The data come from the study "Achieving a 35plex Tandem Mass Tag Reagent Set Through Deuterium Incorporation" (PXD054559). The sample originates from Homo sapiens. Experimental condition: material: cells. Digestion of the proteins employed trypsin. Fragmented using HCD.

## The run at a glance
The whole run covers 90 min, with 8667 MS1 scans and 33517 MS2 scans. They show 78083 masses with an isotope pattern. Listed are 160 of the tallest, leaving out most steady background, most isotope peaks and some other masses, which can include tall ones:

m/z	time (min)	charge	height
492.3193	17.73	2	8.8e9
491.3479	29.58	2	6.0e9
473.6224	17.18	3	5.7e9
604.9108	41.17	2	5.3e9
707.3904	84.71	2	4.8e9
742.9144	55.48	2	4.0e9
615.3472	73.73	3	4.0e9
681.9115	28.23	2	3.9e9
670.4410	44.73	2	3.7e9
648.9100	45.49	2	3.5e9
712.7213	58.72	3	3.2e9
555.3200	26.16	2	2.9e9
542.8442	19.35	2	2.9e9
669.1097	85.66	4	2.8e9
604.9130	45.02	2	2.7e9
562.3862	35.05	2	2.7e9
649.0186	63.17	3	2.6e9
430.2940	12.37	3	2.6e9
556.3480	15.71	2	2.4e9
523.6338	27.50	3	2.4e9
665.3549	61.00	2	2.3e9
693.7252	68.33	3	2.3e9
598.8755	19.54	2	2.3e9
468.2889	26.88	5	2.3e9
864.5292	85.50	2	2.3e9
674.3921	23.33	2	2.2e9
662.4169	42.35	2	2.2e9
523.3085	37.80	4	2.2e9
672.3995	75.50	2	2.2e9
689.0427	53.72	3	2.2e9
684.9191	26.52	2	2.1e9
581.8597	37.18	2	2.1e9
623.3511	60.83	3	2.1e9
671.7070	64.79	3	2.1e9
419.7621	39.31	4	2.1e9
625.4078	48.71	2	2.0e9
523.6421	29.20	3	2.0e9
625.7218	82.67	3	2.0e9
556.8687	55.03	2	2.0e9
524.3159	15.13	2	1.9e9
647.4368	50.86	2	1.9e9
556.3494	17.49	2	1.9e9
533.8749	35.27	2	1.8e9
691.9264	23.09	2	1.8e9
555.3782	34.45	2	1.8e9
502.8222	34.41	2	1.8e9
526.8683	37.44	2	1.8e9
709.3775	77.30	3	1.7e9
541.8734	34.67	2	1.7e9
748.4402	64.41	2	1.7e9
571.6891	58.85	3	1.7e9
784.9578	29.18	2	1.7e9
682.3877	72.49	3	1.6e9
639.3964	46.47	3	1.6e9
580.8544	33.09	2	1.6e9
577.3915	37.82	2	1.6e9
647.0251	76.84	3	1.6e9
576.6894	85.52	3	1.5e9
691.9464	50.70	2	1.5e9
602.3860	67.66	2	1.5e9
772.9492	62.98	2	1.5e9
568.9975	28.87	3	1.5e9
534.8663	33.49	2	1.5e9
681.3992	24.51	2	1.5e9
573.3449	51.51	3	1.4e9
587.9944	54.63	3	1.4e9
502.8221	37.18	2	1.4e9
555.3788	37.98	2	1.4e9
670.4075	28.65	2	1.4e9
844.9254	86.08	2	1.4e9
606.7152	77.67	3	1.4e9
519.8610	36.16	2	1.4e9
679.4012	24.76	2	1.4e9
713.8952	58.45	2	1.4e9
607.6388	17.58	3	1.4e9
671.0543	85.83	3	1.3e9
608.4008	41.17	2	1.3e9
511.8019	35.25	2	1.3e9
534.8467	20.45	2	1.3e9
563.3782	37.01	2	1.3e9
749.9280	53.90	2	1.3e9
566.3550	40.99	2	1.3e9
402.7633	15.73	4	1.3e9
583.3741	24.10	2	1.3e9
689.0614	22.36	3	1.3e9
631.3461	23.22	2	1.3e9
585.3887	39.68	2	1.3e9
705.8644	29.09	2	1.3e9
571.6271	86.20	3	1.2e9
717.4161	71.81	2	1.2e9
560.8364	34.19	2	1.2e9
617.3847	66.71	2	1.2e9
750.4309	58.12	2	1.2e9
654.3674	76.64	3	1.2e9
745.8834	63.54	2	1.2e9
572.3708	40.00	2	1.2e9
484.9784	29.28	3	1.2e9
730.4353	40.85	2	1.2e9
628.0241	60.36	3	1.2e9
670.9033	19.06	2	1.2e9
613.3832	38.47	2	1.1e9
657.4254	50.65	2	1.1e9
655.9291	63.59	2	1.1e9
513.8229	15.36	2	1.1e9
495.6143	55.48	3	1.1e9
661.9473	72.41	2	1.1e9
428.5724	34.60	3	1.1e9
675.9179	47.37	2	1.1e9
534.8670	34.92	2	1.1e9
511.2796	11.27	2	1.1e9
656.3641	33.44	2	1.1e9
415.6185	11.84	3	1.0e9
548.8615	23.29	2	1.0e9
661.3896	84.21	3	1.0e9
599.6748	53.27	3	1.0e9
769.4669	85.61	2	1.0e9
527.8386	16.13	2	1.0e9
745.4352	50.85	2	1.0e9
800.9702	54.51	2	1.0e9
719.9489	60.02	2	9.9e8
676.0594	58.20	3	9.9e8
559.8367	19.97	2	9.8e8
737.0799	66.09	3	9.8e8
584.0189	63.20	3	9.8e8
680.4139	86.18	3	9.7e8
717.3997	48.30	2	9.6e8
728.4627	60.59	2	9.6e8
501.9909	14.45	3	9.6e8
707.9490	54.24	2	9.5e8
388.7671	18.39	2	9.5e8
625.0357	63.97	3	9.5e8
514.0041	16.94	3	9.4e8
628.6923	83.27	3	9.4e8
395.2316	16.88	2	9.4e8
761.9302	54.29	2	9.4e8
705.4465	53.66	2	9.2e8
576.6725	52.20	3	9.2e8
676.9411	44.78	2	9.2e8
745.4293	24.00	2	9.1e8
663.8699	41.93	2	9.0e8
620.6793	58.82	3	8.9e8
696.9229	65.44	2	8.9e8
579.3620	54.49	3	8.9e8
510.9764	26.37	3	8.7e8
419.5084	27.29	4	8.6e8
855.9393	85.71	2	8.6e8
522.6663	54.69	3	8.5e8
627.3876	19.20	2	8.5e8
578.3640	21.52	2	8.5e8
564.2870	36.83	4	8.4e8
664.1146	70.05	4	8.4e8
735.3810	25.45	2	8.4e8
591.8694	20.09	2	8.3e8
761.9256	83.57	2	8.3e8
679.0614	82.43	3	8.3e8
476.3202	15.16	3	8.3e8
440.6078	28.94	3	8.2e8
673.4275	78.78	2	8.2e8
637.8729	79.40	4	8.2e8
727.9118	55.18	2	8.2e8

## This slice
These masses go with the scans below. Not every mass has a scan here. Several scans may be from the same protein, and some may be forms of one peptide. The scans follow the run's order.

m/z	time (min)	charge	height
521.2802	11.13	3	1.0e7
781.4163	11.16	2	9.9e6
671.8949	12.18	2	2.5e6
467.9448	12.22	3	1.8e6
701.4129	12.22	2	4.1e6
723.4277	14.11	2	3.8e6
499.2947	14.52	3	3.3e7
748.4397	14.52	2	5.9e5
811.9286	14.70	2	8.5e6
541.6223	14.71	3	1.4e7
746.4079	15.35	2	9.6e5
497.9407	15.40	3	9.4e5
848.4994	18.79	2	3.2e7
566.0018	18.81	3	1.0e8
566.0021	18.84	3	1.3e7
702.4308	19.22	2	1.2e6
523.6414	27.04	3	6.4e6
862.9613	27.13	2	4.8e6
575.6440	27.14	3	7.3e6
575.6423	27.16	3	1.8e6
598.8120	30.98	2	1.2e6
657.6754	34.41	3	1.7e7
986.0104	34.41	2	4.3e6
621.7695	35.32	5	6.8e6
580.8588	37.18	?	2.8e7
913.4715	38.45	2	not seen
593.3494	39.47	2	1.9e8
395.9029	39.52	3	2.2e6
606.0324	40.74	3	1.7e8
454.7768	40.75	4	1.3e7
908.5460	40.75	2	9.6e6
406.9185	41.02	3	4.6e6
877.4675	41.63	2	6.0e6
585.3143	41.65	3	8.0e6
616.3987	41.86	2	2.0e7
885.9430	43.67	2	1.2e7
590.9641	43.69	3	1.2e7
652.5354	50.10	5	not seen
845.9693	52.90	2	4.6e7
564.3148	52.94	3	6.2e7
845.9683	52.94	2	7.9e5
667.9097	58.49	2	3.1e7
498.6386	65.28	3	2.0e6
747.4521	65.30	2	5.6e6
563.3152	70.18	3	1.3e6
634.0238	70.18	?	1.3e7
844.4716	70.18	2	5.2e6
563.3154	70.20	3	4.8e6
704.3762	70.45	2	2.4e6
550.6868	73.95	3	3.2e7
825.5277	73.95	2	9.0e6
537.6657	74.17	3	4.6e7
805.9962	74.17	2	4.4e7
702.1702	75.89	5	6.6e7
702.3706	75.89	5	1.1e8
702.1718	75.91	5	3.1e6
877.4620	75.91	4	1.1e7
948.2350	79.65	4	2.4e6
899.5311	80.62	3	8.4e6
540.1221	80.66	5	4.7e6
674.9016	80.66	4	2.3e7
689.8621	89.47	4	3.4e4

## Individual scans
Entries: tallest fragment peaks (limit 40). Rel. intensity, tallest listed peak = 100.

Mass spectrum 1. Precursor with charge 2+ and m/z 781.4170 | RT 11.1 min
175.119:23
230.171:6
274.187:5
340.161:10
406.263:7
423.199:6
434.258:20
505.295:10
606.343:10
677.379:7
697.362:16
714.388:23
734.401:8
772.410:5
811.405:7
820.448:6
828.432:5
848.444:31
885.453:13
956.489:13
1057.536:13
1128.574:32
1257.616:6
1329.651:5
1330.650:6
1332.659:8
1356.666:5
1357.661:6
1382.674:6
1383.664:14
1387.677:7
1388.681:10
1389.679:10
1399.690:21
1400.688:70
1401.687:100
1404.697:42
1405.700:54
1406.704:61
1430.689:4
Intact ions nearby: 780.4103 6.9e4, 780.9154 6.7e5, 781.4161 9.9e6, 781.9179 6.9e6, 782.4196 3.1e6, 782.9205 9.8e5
Sequences that fit:
1. [TMTpro]-EATAGNPGGQTVR - 0.99
Matched peaks:
1128.574 → y12
848.444 → b6
714.388 → y7
175.119 → y1
434.258 → b1
697.362 → y7-NH3
1057.536 → y11
956.489 → y10
885.453 → y9
606.343 → b3
505.295 → b2
340.161 → internal AGNP
734.401 → b5
406.263 → a1
811.405 → y8-NH3
677.379 → b4
820.448 → a6
772.410 → p-H2O^2
274.187 → y2
828.432 → y8

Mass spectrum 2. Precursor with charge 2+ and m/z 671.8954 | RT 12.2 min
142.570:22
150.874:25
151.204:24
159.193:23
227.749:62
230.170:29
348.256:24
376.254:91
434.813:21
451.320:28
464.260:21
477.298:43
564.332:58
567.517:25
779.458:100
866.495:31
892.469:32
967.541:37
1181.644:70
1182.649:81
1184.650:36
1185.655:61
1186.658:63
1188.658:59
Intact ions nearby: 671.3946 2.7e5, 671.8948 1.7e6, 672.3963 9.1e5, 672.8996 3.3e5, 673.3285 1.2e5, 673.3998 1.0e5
Sequences that fit:
1. [TMTpro]-ATSPSGSK[TMTpro] - 0.95
Matched peaks:
779.458 → y5
376.254 → b1
564.332 → b3
477.298 → b2
967.541 → y7
892.469 → b7
866.495 → y6
451.320 → y1
348.256 → a1

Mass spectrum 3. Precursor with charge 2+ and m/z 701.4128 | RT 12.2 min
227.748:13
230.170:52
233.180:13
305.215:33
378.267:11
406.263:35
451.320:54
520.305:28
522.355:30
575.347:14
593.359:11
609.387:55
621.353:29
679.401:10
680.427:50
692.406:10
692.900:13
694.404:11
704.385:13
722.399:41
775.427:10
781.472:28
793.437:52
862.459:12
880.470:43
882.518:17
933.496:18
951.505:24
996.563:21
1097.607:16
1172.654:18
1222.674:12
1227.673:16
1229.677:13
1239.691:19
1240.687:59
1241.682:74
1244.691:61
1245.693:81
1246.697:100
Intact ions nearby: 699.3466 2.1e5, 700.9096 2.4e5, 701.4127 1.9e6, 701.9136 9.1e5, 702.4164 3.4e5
Sequences that fit:
1. [TMTpro]-TNTTASAK[TMTpro] - 0.99
Matched peaks:
609.387 → y3
451.320 → y1
793.437 → b5
680.427 → y4
880.470 → b6
722.399 → b4
406.263 → b1
305.215 → whole tag
522.355 → y2
621.353 → b3
520.305 → b2
781.472 → y5
951.505 → b7
996.563 → y7
933.496 → b7-H2O
882.518 → y6
692.900 → p-NH3^2
704.385 → b4-H2O
862.459 → b6-H2O
593.359 → a3
378.267 → a1
694.404 → a4
692.406 → p-H2O^2
775.427 → b5-H2O

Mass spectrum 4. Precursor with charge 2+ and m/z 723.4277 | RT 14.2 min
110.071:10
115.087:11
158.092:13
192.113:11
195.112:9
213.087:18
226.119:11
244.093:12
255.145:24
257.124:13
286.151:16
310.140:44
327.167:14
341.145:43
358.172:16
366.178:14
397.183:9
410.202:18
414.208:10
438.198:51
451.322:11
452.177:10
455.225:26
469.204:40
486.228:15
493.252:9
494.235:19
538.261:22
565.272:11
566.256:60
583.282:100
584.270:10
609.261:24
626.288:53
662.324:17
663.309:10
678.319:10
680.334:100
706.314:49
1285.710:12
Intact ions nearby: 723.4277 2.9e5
Sequences that fit:
1. [TMTpro]-TSSTVNTK[TMTpro] - 0.60
Matched peaks:
451.322 → y1

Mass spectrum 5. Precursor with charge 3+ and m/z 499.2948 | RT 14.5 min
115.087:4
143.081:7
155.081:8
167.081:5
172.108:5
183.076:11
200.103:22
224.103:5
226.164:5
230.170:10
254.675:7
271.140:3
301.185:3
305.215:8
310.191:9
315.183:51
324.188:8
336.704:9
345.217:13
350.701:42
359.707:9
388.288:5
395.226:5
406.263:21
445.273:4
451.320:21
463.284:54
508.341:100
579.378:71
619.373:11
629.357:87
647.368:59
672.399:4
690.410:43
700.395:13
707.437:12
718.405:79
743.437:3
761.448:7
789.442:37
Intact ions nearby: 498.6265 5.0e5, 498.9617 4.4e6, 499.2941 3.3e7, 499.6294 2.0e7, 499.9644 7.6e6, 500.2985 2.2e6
Sequences that fit:
1. [TMTpro]-TGPSAAQAGK[TMTpro] - 0.99
Matched peaks:
508.341 → y2
629.357 → b4-H2O
718.405 → b5
579.378 → y3
647.368 → b4
463.284 → b2
690.410 → y4-NH3
789.442 → b6
200.103 → internal AQ
406.263 → b1
451.320 → y1
700.395 → b5-H2O
707.437 → y4
619.373 → a4
155.081 → internal GP
305.215 → whole tag
143.081 → internal AA
254.675 → y2^2
761.448 → y5-NH3
226.164 → y1^2
172.108 → internal AQ-CO
115.087 → internal AA-CO
445.273 → b2-H2O
271.140 → internal AAQ

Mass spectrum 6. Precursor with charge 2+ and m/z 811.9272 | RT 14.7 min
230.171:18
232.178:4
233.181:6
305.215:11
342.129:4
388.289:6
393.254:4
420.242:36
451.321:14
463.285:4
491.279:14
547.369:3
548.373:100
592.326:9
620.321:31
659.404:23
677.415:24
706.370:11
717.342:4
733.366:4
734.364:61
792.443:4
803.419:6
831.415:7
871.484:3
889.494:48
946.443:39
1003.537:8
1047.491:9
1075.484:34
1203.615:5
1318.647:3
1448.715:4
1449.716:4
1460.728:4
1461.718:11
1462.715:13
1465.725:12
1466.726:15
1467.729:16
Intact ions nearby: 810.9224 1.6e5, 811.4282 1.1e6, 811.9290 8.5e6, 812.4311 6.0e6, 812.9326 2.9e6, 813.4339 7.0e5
Sequences that fit:
1. [TMTpro]-DAENPDEPK[TMTpro] - 0.99
Matched peaks:
548.373 → y2
734.364 → b4
889.494 → y5
946.443 → b6
420.242 → b1
1075.484 → b7
620.321 → b3
677.415 → y3
659.404 → y3-H2O
491.279 → b2
451.321 → y1
305.215 → whole tag
706.370 → a4
592.326 → a3
1047.491 → a7
1003.537 → y6
831.415 → b5
803.419 → p-NH3^2
1203.615 → y8
792.443 → y4
463.285 → a2
717.342 → b4-NH3
342.129 → internal PDE
871.484 → y5-H2O

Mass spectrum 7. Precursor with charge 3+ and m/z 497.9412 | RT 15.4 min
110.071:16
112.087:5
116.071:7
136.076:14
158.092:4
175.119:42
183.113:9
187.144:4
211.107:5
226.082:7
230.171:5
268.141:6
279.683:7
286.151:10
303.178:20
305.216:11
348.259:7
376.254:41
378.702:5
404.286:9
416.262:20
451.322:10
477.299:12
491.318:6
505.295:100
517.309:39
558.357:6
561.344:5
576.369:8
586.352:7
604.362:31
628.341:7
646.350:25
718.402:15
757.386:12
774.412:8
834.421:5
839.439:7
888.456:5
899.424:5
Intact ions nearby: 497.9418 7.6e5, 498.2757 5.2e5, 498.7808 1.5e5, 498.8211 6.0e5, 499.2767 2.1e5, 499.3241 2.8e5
Sequences that fit:
1. [TMTpro]-AEVNQETIQR - 0.99
Matched peaks:
505.295 → b2
175.119 → y1
376.254 → b1
517.309 → y4
604.362 → b3
646.350 → y5
303.178 → y2
416.262 → y3
718.402 → b4
477.299 → a2
757.386 → y6-NH3
305.216 → whole tag
286.151 → y2-NH3
774.412 → y6
576.369 → a3
586.352 → b3-H2O
348.259 → a1
628.341 → y5-H2O
378.702 → y6-H2O^2
112.087 → R-NH3 immonium
888.456 → y7
158.092 → y1-NH3

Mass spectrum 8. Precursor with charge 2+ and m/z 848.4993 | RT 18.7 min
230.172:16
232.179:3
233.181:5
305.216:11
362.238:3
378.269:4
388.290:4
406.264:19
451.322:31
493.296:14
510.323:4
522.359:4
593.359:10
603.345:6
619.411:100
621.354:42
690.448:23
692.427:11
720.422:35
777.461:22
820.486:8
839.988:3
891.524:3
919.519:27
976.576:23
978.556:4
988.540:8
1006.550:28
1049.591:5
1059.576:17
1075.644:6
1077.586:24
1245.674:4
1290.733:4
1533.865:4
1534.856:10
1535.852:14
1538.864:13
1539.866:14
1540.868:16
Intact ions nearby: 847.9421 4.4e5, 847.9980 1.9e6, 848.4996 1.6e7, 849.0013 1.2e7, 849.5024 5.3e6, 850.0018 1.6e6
Sequences that fit:
1. [TMTpro]-TSQVGAASAPAK[TMTpro] - 0.99
Matched peaks:
619.411 → y3
621.354 → b3
720.422 → b4
451.322 → y1
1006.550 → b8
919.519 → b7
1077.586 → b9
976.576 → y8
690.448 → y4
406.264 → b1
1059.576 → b9-H2O
493.296 → b2
692.427 → a4
305.216 → whole tag
593.359 → a3
988.540 → b8-H2O
1075.644 → y9
603.345 → b3-H2O
1049.591 → a9
978.556 → a8
522.359 → y2
378.269 → a1
1290.733 → y11
1245.674 → b11
839.988 → p-NH3^2
891.524 → a7

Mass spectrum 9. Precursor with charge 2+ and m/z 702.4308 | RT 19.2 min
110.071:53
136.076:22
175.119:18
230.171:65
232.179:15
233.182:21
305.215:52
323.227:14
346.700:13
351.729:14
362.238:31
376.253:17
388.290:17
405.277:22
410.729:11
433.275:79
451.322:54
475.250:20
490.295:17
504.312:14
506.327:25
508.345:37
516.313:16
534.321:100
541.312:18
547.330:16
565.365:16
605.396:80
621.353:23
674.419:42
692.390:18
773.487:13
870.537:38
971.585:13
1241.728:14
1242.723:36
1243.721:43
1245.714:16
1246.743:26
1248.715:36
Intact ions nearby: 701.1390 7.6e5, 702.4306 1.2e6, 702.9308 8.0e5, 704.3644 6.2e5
Sequences that fit:
1. [TMTpro]-GATPAPPGK[TMTpro] - 0.99
Matched peaks:
534.321 → b3
605.396 → y3
433.275 → b2
451.322 → y1
305.215 → whole tag
870.537 → y6
508.345 → y2
362.238 → b1
506.327 → a3
405.277 → a2
516.313 → b3-H2O
351.729 → y4^2
773.487 → y5
971.585 → y7

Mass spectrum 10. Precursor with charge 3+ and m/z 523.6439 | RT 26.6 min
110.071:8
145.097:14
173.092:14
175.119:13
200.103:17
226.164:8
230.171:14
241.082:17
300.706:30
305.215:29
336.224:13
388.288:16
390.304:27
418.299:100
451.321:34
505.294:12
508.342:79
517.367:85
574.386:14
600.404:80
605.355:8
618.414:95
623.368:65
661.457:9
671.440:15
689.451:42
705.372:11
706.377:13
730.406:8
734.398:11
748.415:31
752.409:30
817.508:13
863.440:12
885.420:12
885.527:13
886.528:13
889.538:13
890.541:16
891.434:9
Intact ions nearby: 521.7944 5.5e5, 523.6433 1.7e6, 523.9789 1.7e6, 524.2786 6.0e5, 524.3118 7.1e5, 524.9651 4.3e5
Sequences that fit:
1. [TMTpro]-IVTAQEN[Deamidated]GK[TMTpro] - 0.99
Matched peaks:
418.299 → b1
618.414 → b3
517.367 → b2
600.404 → b3-H2O
508.342 → y2
623.368 → y3
689.451 → b4
451.321 → y1
752.409 → y4
305.215 → whole tag
390.304 → a1
200.103 → internal AQ
671.440 → b4-H2O
173.092 → internal TA
145.097 → internal TA-CO
817.508 → b5
863.440 → y5-NH3
734.398 → y4-H2O
661.457 → a4
226.164 → y1^2
605.355 → y3-H2O

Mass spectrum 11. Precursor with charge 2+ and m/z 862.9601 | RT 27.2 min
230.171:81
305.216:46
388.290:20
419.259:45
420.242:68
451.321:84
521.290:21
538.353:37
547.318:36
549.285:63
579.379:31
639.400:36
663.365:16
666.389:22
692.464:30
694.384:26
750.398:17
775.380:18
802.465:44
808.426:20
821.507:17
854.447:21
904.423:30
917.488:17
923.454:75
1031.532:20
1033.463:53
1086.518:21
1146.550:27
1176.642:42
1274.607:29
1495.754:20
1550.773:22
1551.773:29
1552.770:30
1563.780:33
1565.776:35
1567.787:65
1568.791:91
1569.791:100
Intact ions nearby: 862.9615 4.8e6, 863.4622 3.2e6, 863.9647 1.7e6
Sequences that fit:
1. [TMTpro]-DEPEEELQK[TMTpro] - 0.98
Matched peaks:
451.321 → y1
420.242 → b1
549.285 → b2
1033.463 → b6
305.216 → whole tag
1176.642 → y7
579.379 → y2
904.423 → b5
692.464 → y3
1274.607 → b8
1146.550 → b7
521.290 → a2
854.447 → p-NH3^2
775.380 → b4
821.507 → y4
Likely interfering peptide: [TMTpro]-NQFNDYTSK[TMTpro], 2+, precursor 862.96. Ions: y2 538.353, b2 547.318, y3 639.400, b3 694.384, y4 802.465, b4 808.426, y5 917.488, b5 923.454, y6 1031.532, b6 1086.518

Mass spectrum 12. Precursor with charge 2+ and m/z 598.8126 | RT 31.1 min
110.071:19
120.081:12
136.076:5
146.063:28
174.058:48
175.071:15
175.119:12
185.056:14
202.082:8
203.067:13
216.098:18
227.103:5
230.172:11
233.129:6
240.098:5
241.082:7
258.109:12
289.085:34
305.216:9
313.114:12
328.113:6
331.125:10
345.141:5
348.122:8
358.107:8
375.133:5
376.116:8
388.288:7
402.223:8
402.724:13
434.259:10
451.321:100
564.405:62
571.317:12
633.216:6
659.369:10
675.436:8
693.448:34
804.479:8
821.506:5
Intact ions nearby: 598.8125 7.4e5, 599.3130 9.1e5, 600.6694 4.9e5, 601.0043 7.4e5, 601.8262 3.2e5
Sequences that fit:
1. [Acetyl]-MDSQELK[TMTpro] - 0.99
Matched peaks:
451.321 → y1
564.405 → y2
174.058 → b1
693.448 → y3
289.085 → b2
146.063 → a1
216.098 → internal SQ
175.071 → internal DS-CO
185.056 → internal DS-H2O
203.067 → internal DS
313.114 → internal DSQ-H2O
258.109 → internal QE
331.125 → internal DSQ
305.216 → whole tag
348.122 → a3
675.436 → y3-H2O
804.479 → y4-NH3
358.107 → b3-H2O
376.116 → b3
633.216 → b5
345.141 → internal SQE
240.098 → internal QE-H2O
821.506 → y4

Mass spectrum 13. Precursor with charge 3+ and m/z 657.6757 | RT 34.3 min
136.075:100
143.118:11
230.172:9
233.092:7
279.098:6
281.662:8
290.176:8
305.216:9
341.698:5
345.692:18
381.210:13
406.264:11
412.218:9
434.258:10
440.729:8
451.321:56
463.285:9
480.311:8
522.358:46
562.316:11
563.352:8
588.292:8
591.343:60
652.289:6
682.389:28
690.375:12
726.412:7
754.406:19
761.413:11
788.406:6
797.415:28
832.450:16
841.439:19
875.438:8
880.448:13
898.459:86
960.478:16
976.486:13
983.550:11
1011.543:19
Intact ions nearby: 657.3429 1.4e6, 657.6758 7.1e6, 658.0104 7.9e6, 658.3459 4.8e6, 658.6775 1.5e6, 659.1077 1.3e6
Sequences that fit:
1. [TMTpro]-TGQYSGIYDC[Carbamidomethyl]AK[TMTpro] - 0.99
Matched peaks:
136.075 → Y immonium
898.459 → b6
591.343 → b3
451.321 → y1
522.358 → y2
682.389 → y3
797.415 → y4
754.406 → b4
1011.543 → b7
841.439 → b5
960.478 → y5
880.448 → b6-H2O
406.264 → b1
983.550 → a7
463.285 → b2
305.216 → whole tag
563.352 → a3
726.412 → a4
279.098 → internal YD
341.698 → y3^2

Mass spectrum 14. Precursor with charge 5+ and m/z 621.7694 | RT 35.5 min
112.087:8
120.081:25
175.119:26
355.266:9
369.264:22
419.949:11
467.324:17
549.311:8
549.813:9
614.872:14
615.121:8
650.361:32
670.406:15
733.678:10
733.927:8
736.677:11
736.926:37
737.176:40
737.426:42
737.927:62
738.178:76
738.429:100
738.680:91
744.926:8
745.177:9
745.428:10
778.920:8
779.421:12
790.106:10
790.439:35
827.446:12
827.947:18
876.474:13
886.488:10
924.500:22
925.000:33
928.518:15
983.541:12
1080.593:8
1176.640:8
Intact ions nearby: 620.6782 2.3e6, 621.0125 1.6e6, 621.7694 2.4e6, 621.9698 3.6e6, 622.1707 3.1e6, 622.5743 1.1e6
Sequences that fit:
1. [TMTpro]-K[TMTpro]PVPARPPPPTNFPPPRPPPPSR - 0.90
Matched peaks:
925.000 → y17^2 iso1
650.361 → y6
175.119 → y1
120.081 → F immonium
924.500 → y17^2
369.264 → b1^2
827.947 → y15^2 iso1
467.324 → b3^2
983.541 → y9-NH3
827.446 → y15^2
779.421 → y14^2 iso1
419.949 → b6^3
790.106 → y22^3
886.488 → y8-NH3
549.813 → y10^2 iso1
549.311 → y10^2
1080.593 → y10-NH3
778.920 → y14^2
112.087 → R-NH3 immonium

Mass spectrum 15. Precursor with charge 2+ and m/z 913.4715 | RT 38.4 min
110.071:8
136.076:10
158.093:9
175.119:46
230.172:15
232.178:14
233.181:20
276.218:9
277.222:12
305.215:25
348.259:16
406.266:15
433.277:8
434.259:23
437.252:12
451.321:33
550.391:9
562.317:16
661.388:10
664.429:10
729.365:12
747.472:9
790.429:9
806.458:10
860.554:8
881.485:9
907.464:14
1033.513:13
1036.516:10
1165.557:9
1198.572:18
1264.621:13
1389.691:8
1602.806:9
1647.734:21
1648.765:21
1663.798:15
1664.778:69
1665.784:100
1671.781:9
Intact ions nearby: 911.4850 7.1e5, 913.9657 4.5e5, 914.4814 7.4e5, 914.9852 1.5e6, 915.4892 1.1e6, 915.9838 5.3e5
Sequences that fit:
1. [TMTpro]-QEVEENLNEVYR - 0.99
Matched peaks:
175.119 → y1
305.215 → whole tag
562.317 → b2
907.464 → y7
1033.513 → b6
1264.621 → y10
437.252 → y3
1036.516 → y8
136.076 → Y immonium
661.388 → b3
790.429 → b4
1165.557 → y9
158.093 → y1-NH3
1389.691 → b9
433.277 → b1

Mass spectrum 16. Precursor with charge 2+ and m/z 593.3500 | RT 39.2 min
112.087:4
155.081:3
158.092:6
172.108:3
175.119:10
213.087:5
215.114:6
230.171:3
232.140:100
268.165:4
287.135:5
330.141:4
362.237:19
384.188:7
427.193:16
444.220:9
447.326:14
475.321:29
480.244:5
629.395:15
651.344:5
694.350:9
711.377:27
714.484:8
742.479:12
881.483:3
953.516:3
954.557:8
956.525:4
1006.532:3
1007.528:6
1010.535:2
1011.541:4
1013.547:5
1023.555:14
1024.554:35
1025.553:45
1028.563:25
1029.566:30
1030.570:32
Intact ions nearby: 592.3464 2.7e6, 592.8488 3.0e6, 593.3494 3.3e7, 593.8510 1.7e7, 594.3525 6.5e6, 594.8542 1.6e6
Sequences that fit:
1. [TMTpro]-GIPGLPDGR - 0.99
Matched peaks:
232.140 → y2
475.321 → b2
711.377 → y7
362.237 → b1
427.193 → y4-NH3
629.395 → b4
447.326 → a2
742.479 → b5
175.119 → y1
444.220 → y4
694.350 → y7-NH3
714.484 → a5
954.557 → b7
158.092 → y1-NH3
215.114 → y2-NH3
213.087 → internal PD
480.244 → internal PGLPD
268.165 → internal IPG
330.141 → y3-NH3
112.087 → R-NH3 immonium
155.081 → internal PG

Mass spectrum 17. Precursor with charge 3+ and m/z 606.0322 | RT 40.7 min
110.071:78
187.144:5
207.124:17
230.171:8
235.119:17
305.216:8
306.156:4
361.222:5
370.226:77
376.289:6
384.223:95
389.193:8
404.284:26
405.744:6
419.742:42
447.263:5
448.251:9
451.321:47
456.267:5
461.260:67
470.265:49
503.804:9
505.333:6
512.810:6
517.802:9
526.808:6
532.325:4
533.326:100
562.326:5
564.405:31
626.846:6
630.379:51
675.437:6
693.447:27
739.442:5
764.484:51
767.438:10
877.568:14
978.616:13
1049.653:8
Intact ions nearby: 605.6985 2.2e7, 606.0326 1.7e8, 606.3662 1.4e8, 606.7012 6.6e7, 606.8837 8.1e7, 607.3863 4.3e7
Sequences that fit:
1. [TMTpro]-VEPHATIAEIK[TMTpro] - 0.99
Matched peaks:
533.326 → b2
384.223 → b4^2
110.071 → H immonium
461.260 → b6-H2O^2
630.379 → b3
764.484 → y4
470.265 → b6^2
451.321 → y1
419.742 → b5^2
564.405 → y2
693.447 → y3
404.284 → b1
235.119 → internal PH
207.124 → internal PH-CO
877.568 → y5
978.616 → y6
767.438 → b4
517.802 → b7-H2O^2
305.216 → whole tag
1049.653 → y7
376.289 → a1
505.333 → a2
626.846 → b9^2
675.437 → y3-H2O
526.808 → b7^2
562.326 → b8^2
739.442 → a4
306.156 → internal PHA

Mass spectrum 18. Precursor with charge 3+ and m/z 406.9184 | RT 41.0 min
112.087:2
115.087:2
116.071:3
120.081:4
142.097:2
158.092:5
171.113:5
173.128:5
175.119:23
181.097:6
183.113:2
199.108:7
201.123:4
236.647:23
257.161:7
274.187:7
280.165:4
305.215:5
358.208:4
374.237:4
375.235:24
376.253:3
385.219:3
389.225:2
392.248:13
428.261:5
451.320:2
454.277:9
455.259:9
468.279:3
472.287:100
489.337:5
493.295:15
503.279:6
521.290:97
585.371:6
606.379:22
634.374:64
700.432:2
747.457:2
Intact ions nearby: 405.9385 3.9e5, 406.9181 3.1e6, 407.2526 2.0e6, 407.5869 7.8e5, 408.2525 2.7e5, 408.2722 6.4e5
Sequences that fit:
1. [TMTpro]-SELLPTVR - 0.99
Matched peaks:
472.287 → y4
521.290 → b2
634.374 → b3
375.235 → y3
175.119 → y1
236.647 → y4^2
606.379 → a3
493.295 → a2
392.248 → b1
455.259 → y4-NH3
454.277 → y4-H2O
199.108 → internal PT
257.161 → y2-NH3
274.187 → y2
503.279 → b2-H2O
585.371 → y5
181.097 → internal PT-H2O
171.113 → internal PT-CO
173.128 → internal TV-CO
158.092 → y1-NH3
305.215 → whole tag
201.123 → internal TV
358.208 → y3-NH3
747.457 → b4
183.113 → internal TV-H2O
112.087 → R-NH3 immonium

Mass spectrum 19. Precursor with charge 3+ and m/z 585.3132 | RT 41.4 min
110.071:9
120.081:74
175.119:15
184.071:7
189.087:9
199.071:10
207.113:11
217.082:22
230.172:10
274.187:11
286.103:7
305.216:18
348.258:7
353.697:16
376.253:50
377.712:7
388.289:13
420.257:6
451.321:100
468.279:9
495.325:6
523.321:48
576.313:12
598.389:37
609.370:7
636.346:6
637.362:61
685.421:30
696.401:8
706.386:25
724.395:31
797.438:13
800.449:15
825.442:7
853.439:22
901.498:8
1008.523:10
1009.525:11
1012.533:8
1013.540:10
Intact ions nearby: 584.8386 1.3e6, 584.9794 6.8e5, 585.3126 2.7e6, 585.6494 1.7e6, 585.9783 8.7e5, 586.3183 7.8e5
Sequences that fit:
1. [TMTpro]-AFNSETDSFK[TMTpro] - 0.99
Matched peaks:
451.321 → y1
120.081 → F immonium
637.362 → b3
376.253 → b1
523.321 → b2
598.389 → y2
724.395 → b4
685.421 → y3
706.386 → b4-H2O
853.439 → b5
217.082 → internal SE
305.216 → whole tag
800.449 → y4
199.071 → internal SE-H2O
1013.540 → y6-H2O iso1
189.087 → internal SE-CO
1012.533 → y6-H2O
696.401 → a4
901.498 → y5
609.370 → a3
825.442 → a5
348.258 → a1
495.325 → a2

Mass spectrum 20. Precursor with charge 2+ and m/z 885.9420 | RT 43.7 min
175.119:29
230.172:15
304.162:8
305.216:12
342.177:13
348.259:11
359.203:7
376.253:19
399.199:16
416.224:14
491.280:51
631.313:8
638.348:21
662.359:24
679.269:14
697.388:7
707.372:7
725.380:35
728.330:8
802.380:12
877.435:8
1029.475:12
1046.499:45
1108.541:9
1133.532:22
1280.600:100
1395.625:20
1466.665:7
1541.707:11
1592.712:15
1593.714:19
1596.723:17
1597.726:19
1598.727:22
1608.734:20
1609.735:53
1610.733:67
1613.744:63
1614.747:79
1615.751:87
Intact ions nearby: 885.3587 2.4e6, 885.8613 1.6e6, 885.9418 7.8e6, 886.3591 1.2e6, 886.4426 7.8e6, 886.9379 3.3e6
Sequences that fit:
1. [TMTpro]-ADFSPFGNSQGPSR - 0.99
Matched peaks:
1280.600 → y12
491.280 → b2
1046.499 → y10
725.380 → b4
175.119 → y1
1133.532 → y11
638.348 → b3
1395.625 → y13
376.253 → b1
399.199 → y4-NH3
416.224 → y4
342.177 → y3-NH3
802.380 → y8
305.216 → whole tag
1029.475 → y10-NH3
348.259 → a1
728.330 → y7-NH3
877.435 → p-NH3^2
631.313 → y6
359.203 → y3
697.388 → a4
707.372 → b4-H2O

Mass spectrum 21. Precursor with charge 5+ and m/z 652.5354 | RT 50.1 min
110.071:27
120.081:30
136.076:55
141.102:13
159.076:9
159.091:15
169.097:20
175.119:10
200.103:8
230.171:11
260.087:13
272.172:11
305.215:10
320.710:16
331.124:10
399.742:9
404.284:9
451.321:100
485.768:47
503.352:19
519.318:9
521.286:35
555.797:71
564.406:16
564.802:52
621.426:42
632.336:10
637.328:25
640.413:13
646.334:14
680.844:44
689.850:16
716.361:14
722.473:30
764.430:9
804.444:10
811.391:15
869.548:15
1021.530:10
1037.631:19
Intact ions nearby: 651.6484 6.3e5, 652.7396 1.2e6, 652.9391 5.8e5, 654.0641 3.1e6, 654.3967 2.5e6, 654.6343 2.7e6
Sequences that fit:
1. [TMTpro]-VVHASGDASYSAGDSGDAAAQPAFTGIK[TMTpro] - 0.99
Matched peaks:
451.321 → y1
555.797 → b9-H2O^2
136.076 → Y immonium
564.802 → b9^2
485.768 → b7^2
680.844 → b11-H2O^2
621.426 → y3
521.286 → b8^2
722.473 → y4
120.081 → F immonium
110.071 → H immonium
637.328 → b10-H2O^2
169.097 → internal PA
1037.631 → y7
503.352 → b2
689.850 → b11^2
320.710 → b3^2
564.406 → y2
811.391 → b14^2
869.548 → y5
646.334 → b10^2
716.361 → b12-H2O^2
260.087 → internal SGD
640.413 → b3
141.102 → internal PA-CO
305.215 → whole tag
331.124 → internal ASGD
519.318 → y7^2
399.742 → b5^2
159.076 → internal AS
404.284 → b1
200.103 → internal AQ

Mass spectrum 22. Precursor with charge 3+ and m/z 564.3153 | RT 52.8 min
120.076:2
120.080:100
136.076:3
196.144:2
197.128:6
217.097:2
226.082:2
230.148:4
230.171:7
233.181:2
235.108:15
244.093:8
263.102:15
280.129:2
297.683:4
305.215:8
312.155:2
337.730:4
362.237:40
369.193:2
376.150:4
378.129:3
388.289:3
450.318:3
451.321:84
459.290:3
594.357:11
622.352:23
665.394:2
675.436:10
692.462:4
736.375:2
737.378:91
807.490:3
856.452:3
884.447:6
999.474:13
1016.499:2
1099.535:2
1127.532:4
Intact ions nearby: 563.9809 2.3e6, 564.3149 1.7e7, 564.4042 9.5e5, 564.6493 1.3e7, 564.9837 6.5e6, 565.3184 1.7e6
Sequences that fit:
1. [TMTpro]-GPYDFDQIK[TMTpro] - 0.99
Matched peaks:
120.080 → F immonium
737.378 → b4
451.321 → y1
362.237 → b1
622.352 → b3
235.108 → internal DF-CO
263.102 → internal DF
999.474 → b6
594.357 → a3
675.436 → y3-NH3
244.093 → internal DQ
305.215 → whole tag
884.447 → b5
1127.532 → b7
692.462 → y3
376.150 → internal PYD
378.129 → internal DFD
807.490 → y4
136.076 → Y immonium
856.452 → a5
459.290 → b2
1099.535 → a7

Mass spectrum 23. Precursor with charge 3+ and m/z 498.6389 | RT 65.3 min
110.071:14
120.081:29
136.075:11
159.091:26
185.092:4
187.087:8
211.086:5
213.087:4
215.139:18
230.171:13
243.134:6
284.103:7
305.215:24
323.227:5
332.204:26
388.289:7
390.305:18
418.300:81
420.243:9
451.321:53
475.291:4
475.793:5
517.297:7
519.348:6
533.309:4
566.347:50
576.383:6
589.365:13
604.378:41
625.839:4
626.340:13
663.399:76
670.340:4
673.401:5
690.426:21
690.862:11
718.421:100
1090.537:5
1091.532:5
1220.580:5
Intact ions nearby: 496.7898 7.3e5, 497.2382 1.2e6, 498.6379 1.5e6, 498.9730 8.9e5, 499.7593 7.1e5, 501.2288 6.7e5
Sequences that fit:
1. [TMTpro]-LWNIPDK[TMTpro] - 0.98
Matched peaks:
718.421 → b3
418.300 → b1
663.399 → y3
451.321 → y1
566.347 → y2
604.378 → b2
159.091 → W immonium
332.204 → y3^2
305.215 → whole tag
690.426 → a3
390.305 → a1
576.383 → a2
185.092 → internal PD-CO
213.087 → internal PD

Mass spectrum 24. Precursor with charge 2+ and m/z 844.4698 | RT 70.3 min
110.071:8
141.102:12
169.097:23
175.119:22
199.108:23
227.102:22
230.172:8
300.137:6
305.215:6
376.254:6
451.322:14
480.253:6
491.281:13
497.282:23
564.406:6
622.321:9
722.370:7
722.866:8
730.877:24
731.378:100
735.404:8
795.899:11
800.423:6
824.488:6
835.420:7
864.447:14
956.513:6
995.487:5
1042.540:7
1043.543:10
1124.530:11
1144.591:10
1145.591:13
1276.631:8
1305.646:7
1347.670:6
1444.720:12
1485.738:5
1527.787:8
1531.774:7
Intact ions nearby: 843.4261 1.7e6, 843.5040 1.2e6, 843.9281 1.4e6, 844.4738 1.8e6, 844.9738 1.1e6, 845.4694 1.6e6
Sequences that fit:
1. [TMTpro]-ADMLEMELK[TMTpro] - 0.99
Matched peaks:
864.447 → b5
451.322 → y1
491.281 → b2
1124.530 → b7
622.321 → b3
735.404 → b4
564.406 → y2
376.254 → b1
305.215 → whole tag
824.488 → y4
995.487 → b6

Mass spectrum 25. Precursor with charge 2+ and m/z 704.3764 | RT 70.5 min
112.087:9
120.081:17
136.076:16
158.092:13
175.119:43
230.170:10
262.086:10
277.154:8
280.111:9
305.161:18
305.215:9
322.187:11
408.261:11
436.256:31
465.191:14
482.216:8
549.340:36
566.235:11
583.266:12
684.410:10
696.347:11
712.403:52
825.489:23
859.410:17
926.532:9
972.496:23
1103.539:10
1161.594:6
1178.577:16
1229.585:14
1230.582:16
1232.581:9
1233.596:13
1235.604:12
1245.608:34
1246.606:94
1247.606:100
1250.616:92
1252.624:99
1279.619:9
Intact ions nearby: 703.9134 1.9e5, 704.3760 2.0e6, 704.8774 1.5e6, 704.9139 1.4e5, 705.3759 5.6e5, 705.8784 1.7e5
Sequences that fit:
1. [TMTpro]-MLYITC[Carbamidomethyl]FR - 0.99
Matched peaks:
712.403 → b3
175.119 → y1
549.340 → b2
436.256 → b1
972.496 → y7
825.489 → b4
305.161 → y2-NH3
120.081 → F immonium
859.410 → y6
136.076 → Y immonium
465.191 → y3-NH3
158.092 → y1-NH3
583.266 → y4
408.261 → a1
566.235 → y4-NH3
322.187 → y2
696.347 → y5
262.086 → internal TC[Carbamidomethyl]
684.410 → a3
112.087 → R-NH3 immonium
926.532 → b5
305.215 → whole tag
482.216 → y3
277.154 → internal LY

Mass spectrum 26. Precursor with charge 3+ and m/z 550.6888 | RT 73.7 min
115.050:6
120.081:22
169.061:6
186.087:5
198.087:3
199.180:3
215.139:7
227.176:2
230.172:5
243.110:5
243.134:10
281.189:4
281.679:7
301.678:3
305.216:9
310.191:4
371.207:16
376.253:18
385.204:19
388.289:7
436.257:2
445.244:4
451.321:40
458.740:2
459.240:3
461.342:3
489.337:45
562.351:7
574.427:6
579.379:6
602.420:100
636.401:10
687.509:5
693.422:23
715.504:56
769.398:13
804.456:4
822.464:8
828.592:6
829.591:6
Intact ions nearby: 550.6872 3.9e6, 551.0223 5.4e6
Sequences that fit:
1. [TMTpro]-ALLILEGGQK[TMTpro] - 0.99
Matched peaks:
602.420 → b3
715.504 → b4
489.337 → b2
451.321 → y1
693.422 → y4
376.253 → b1
636.401 → y3
243.134 → internal LE
305.216 → whole tag
822.464 → y5
562.351 → y2-NH3
215.139 → internal LE-CO
281.679 → y2-NH3^2
579.379 → y2
574.427 → a3
828.592 → b5
115.050 → internal GG
243.110 → internal GGQ
687.509 → a4
186.087 → internal GQ
804.456 → y5-H2O
310.191 → y3-NH3^2
461.342 → a2
199.180 → internal LL-CO
227.176 → internal LL

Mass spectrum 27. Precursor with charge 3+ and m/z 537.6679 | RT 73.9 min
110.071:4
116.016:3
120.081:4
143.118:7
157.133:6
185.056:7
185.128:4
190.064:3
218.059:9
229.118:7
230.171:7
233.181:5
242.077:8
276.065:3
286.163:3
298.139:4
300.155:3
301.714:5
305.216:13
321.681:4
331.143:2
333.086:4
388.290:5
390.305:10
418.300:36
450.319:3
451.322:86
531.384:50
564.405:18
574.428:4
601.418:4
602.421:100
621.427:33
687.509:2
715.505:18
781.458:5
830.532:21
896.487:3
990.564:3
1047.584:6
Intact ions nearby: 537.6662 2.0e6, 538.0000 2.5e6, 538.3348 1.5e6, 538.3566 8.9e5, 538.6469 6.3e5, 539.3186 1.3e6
Sequences that fit:
1. [TMTpro]-ILALDC[Carbamidomethyl]GLK[TMTpro] - 0.99
Matched peaks:
602.421 → b3
451.322 → y1
531.384 → b2
418.300 → b1
621.427 → y3
830.532 → b5
564.405 → y2
715.505 → b4
305.216 → whole tag
390.305 → a1
218.059 → internal C[Carbamidomethyl]G
229.118 → internal LD
1047.584 → b7
157.133 → internal LA-CO
781.458 → y4
185.128 → internal LA
574.428 → a3
333.086 → internal DC[Carbamidomethyl]G
896.487 → y5
300.155 → internal ALD
276.065 → internal DC[Carbamidomethyl]
990.564 → b6
190.064 → internal C[Carbamidomethyl]G-CO
331.143 → internal C[Carbamidomethyl]GL
687.509 → a4

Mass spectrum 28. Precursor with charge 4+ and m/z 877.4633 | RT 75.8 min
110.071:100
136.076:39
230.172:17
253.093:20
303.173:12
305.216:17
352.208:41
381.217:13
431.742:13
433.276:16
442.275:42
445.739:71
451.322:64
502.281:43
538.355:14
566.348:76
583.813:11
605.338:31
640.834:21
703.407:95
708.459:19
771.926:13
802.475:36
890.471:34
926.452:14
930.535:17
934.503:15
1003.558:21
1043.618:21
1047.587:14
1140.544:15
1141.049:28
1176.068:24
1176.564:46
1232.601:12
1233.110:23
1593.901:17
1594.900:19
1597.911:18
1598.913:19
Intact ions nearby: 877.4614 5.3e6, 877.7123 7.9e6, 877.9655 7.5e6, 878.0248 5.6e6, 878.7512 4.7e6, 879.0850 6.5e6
Sequences that fit:
1. [TMTpro]-HYVGELYNYGVDHLGEEAILQVHDK[TMTpro] - 0.99
Matched peaks:
110.071 → H immonium
703.407 → y3
566.348 → y2
445.739 → b5^2
451.322 → y1
1176.564 → b18^2 iso1
502.281 → b6^2
442.275 → b1
352.208 → y3^2
136.076 → Y immonium
802.475 → y4
890.471 → b5
605.338 → b2
1141.049 → b17^2 iso1
1176.068 → b18^2
1233.110 → b19^2 iso1
1003.558 → b6
640.834 → b8^2
1043.618 → y6
253.093 → internal DH
305.216 → whole tag
930.535 → y5
1140.544 → b17^2
926.452 → b13^2
771.926 → y11^2
381.217 → b4^2
1232.601 → b19^2
303.173 → b2^2
583.813 → b7^2

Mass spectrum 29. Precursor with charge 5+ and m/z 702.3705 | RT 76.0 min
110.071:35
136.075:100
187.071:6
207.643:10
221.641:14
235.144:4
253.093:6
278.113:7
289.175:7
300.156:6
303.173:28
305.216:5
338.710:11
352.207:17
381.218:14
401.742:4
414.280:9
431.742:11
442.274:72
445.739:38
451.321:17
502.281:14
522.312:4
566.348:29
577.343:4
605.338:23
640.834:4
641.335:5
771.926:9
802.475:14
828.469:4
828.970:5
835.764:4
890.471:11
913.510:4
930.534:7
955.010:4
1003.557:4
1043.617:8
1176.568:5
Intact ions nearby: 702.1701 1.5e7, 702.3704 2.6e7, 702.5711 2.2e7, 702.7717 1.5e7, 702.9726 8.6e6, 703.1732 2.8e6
Sequences that fit:
1. [TMTpro]-HYVGELYNYGVDHLGEEAILQVHDK[TMTpro] selected as M+1 - 0.95
2. [TMTpro]-HYVGELYN[Deamidated]YGVDHLGEEAILQVHDK[TMTpro] - 0.05
The 1 Da shift has two readings: isotope or deamidation.
Matched peaks, assuming the first:
136.075 → Y immonium
442.274 → b1
445.739 → b5^2
110.071 → H immonium
566.348 → y2
303.173 → b2^2
605.338 → b2
451.321 → y1
352.207 → y3^2
221.641 → b1^2
802.475 → y4
502.281 → b6^2
381.218 → b4^2
890.471 → b5
414.280 → a1
771.926 → y11^2
1043.617 → y6
278.113 → internal YN
930.534 → y5
253.093 → internal DH
187.071 → internal GE
300.156 → internal GEL
828.970 → y12^2 iso1
305.216 → whole tag
641.335 → b8^2 iso1
401.742 → y4^2
522.312 → y6^2
640.834 → b8^2
577.343 → a2
1003.557 → b6
828.469 → y12^2
913.510 → y5-NH3

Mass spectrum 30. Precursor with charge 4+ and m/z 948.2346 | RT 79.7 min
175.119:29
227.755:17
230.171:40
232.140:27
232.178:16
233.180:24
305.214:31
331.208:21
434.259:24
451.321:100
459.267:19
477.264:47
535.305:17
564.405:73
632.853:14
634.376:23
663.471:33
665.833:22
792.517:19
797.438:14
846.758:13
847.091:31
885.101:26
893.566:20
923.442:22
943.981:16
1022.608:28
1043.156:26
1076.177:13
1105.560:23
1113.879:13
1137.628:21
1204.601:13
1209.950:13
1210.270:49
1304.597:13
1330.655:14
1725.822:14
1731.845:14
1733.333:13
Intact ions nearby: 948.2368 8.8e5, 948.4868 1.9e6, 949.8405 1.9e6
Sequences that fit: no peptide assigned

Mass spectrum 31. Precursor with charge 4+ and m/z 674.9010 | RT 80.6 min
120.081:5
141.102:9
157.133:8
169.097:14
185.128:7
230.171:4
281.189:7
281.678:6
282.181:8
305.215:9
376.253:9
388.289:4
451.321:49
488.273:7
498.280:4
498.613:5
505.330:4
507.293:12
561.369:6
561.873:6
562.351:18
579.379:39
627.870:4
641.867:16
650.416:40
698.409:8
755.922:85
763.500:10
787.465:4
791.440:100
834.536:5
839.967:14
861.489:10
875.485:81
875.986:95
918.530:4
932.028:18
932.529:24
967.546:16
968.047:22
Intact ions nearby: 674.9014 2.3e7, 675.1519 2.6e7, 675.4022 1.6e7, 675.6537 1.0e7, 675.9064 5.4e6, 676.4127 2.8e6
Sequences that fit:
1. [TMTpro]-AMPNTRPPIIDAPALALAQK[TMTpro] - 0.99
Matched peaks:
791.440 → b12^2
875.986 → b14^2 iso1
755.922 → b11^2
875.485 → b14^2
451.321 → y1
650.416 → y3
579.379 → y2
932.529 → b15^2 iso1
968.047 → b16^2 iso1
932.028 → b15^2
562.351 → y2-NH3
967.546 → b16^2
641.867 → b9^2
839.967 → b13^2
169.097 → internal AP
507.293 → b2
763.500 → y4
376.253 → b1
141.102 → internal AP-CO
305.215 → whole tag
698.409 → b10^2
282.181 → internal PAL
157.133 → internal AL-CO
488.273 → b6^2
185.128 → internal AL
281.678 → y2-NH3^2
561.369 → y2-H2O
834.536 → y5

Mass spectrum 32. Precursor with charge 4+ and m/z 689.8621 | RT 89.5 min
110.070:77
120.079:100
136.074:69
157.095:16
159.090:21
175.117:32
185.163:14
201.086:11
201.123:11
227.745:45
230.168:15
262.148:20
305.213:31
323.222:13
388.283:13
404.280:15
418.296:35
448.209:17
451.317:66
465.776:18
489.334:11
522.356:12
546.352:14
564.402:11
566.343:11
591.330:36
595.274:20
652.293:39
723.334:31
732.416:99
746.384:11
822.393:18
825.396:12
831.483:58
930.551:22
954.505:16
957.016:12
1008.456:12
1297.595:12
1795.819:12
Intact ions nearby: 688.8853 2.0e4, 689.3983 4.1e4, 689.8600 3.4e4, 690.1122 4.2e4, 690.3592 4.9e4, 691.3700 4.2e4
Sequences that fit:
1. [TMTpro]-LAGADVVLGVEMTSTGEVAGFGESR - 0.99
Matched peaks:
120.079 → F immonium
732.416 → b5
831.483 → b6
652.293 → y6
418.296 → b1
175.117 → y1
723.334 → y7
305.213 → whole tag
930.551 → b7
595.274 → y5
262.148 → y2
822.393 → y8
448.209 → y4
157.095 → internal GV
546.352 → b3
1008.456 → y10
1297.595 → y13
489.334 → b2

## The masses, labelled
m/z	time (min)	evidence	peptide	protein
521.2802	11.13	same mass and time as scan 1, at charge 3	[TMTpro]-EATAGNPGGQTVR	CAD
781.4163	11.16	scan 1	[TMTpro]-EATAGNPGGQTVR	CAD
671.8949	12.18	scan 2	[TMTpro]-ATSPSGSK[TMTpro]	MAD1L1
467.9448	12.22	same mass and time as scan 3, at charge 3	[TMTpro]-TNTTASAK[TMTpro]	TCOF1
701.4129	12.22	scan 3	[TMTpro]-TNTTASAK[TMTpro]	TCOF1
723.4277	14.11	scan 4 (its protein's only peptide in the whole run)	[TMTpro]-TSSTVNTK[TMTpro] (uncertain)	SLC4A7 (or a close relative), if the peptide is right (rests on one peptide)
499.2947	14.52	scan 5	[TMTpro]-TGPSAAQAGK[TMTpro]	TCOF1
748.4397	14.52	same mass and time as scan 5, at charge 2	[TMTpro]-TGPSAAQAGK[TMTpro]	TCOF1
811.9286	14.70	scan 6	[TMTpro]-DAENPDEPK[TMTpro]	RAB3GAP2
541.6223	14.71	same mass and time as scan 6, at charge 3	[TMTpro]-DAENPDEPK[TMTpro]	RAB3GAP2
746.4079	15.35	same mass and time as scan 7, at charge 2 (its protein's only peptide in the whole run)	[TMTpro]-AEVNQETIQR	SS18L2 (rests on one peptide)
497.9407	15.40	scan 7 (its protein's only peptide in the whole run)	[TMTpro]-AEVNQETIQR	SS18L2 (rests on one peptide)
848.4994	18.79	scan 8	[TMTpro]-TSQVGAASAPAK[TMTpro]	TCOF1
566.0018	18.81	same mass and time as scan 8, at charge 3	[TMTpro]-TSQVGAASAPAK[TMTpro]	TCOF1
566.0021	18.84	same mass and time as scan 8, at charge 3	[TMTpro]-TSQVGAASAPAK[TMTpro]	TCOF1
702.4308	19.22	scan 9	[TMTpro]-GATPAPPGK[TMTpro]	TCOF1
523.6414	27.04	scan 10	[TMTpro]-IVTAQEN[Deamidated]GK[TMTpro]	WDR44
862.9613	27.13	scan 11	[TMTpro]-DEPEEELQK[TMTpro]	TCOF1
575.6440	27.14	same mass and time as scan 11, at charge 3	[TMTpro]-DEPEEELQK[TMTpro]	TCOF1
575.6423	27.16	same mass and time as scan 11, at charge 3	[TMTpro]-DEPEEELQK[TMTpro]	TCOF1
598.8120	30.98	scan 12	[Acetyl]-MDSQELK[TMTpro]	TTC21B
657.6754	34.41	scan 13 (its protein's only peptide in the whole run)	[TMTpro]-TGQYSGIYDC[Carbamidomethyl]AK[TMTpro]	SLC25A24 (rests on one peptide)
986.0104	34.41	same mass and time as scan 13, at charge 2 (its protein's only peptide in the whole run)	[TMTpro]-TGQYSGIYDC[Carbamidomethyl]AK[TMTpro]	SLC25A24 (rests on one peptide)
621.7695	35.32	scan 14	[TMTpro]-K[TMTpro]PVPARPPPPTNFPPPRPPPPSR	WDR44
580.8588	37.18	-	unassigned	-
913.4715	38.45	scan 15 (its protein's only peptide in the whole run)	[TMTpro]-QEVEENLNEVYR	ITGB4 (rests on one peptide)
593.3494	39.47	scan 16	[TMTpro]-GIPGLPDGR	CAD
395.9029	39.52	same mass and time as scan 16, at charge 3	[TMTpro]-GIPGLPDGR	CAD
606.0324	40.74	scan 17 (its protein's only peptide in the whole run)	[TMTpro]-VEPHATIAEIK[TMTpro]	TECR (rests on one peptide)
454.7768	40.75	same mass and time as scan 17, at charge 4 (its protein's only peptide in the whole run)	[TMTpro]-VEPHATIAEIK[TMTpro]	TECR (rests on one peptide)
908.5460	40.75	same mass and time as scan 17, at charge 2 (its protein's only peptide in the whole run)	[TMTpro]-VEPHATIAEIK[TMTpro]	TECR (rests on one peptide)
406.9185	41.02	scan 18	[TMTpro]-SELLPTVR	CAD
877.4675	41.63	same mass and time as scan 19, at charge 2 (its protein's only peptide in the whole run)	[TMTpro]-AFNSETDSFK[TMTpro]	SYNRG (rests on one peptide)
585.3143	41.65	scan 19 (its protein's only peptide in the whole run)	[TMTpro]-AFNSETDSFK[TMTpro]	SYNRG (rests on one peptide)
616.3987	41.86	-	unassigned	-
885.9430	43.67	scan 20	[TMTpro]-ADFSPFGNSQGPSR	RAB3GAP2
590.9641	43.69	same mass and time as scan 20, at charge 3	[TMTpro]-ADFSPFGNSQGPSR	RAB3GAP2
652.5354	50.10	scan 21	[TMTpro]-VVHASGDASYSAGDSGDAAAQPAFTGIK[TMTpro]	EPB41L3 (or a close relative)
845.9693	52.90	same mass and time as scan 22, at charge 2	[TMTpro]-GPYDFDQIK[TMTpro]	WDR44
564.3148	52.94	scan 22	[TMTpro]-GPYDFDQIK[TMTpro]	WDR44
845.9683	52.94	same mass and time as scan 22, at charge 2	[TMTpro]-GPYDFDQIK[TMTpro]	WDR44
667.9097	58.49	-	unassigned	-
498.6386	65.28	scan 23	[TMTpro]-LWNIPDK[TMTpro]	WDR44
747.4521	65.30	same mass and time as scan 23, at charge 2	[TMTpro]-LWNIPDK[TMTpro]	WDR44
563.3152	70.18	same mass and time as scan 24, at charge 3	[TMTpro]-ADMLEMELK[TMTpro]	MAD1L1
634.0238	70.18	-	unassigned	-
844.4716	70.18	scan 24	[TMTpro]-ADMLEMELK[TMTpro]	MAD1L1
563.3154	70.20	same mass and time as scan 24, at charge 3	[TMTpro]-ADMLEMELK[TMTpro]	MAD1L1
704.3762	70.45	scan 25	[TMTpro]-MLYITC[Carbamidomethyl]FR	TTC21B
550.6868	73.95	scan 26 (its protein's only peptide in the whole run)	[TMTpro]-ALLILEGGQK[TMTpro]	FAM20B (rests on one peptide)
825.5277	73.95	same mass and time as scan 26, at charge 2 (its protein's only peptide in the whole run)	[TMTpro]-ALLILEGGQK[TMTpro]	FAM20B (rests on one peptide)
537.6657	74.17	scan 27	[TMTpro]-ILALDC[Carbamidomethyl]GLK[TMTpro]	CAD
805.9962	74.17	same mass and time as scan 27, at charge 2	[TMTpro]-ILALDC[Carbamidomethyl]GLK[TMTpro]	CAD
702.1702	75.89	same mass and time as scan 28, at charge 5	[TMTpro]-HYVGELYNYGVDHLGEEAILQVHDK[TMTpro]	RAB3GAP2
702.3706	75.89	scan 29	[TMTpro]-HYVGELYNYGVDHLGEEAILQVHDK[TMTpro] selected as M+1	RAB3GAP2
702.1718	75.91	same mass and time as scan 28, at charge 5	[TMTpro]-HYVGELYNYGVDHLGEEAILQVHDK[TMTpro]	RAB3GAP2
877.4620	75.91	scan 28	[TMTpro]-HYVGELYNYGVDHLGEEAILQVHDK[TMTpro]	RAB3GAP2
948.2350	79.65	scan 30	unassigned	-
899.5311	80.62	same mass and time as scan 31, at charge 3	[TMTpro]-AMPNTRPPIIDAPALALAQK[TMTpro]	CAD
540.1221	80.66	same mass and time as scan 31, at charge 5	[TMTpro]-AMPNTRPPIIDAPALALAQK[TMTpro]	CAD
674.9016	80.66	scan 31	[TMTpro]-AMPNTRPPIIDAPALALAQK[TMTpro]	CAD
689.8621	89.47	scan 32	[TMTpro]-LAGADVVLGVEMTSTGEVAGFGESR	CAD

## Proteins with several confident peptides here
- Scans 1, 16, 18, 27, 31 and 32: 6 peptides of Multifunctional protein CAD (CAD, P27708). These scans cover residues 178-186, 359-371, 1271-1295, 1326-1333, 1502-1521 and 1840-1848 of its 2225 residues.
- Scans 2 and 24: 2 peptides of Mitotic spindle assembly checkpoint protein MAD1 (MAD1L1, Q9Y6D9). These scans cover residues 470-478 and 667-674 of its 718 residues.
- Scans 3, 5, 8, 9 and 11: 5 peptides of Treacle protein (TCOF1, Q13428). These scans cover residues 314-322, 368-379, 648-655, 919-928 and 1415-1423 of its 1488 residues.
- Scans 6, 20, 28 and 29: 3 peptides of Rab3 GTPase-activating protein non-catalytic subunit (RAB3GAP2, Q9H2M9). These scans cover residues 447-460, 964-972 and 1273-1297 of its 1393 residues.
- Scans 10, 14, 22 and 23: 4 peptides of WD repeat-containing protein 44 (WDR44, Q5JSH3). These scans cover residues 230-252, 315-323, 493-501 and 674-680 of its 913 residues.
- Scans 12 and 25: 2 peptides of Tetratricopeptide repeat protein 21B (TTC21B, Q7Z4L5). These scans cover residues 1-7 and 706-713 of its 1316 residues.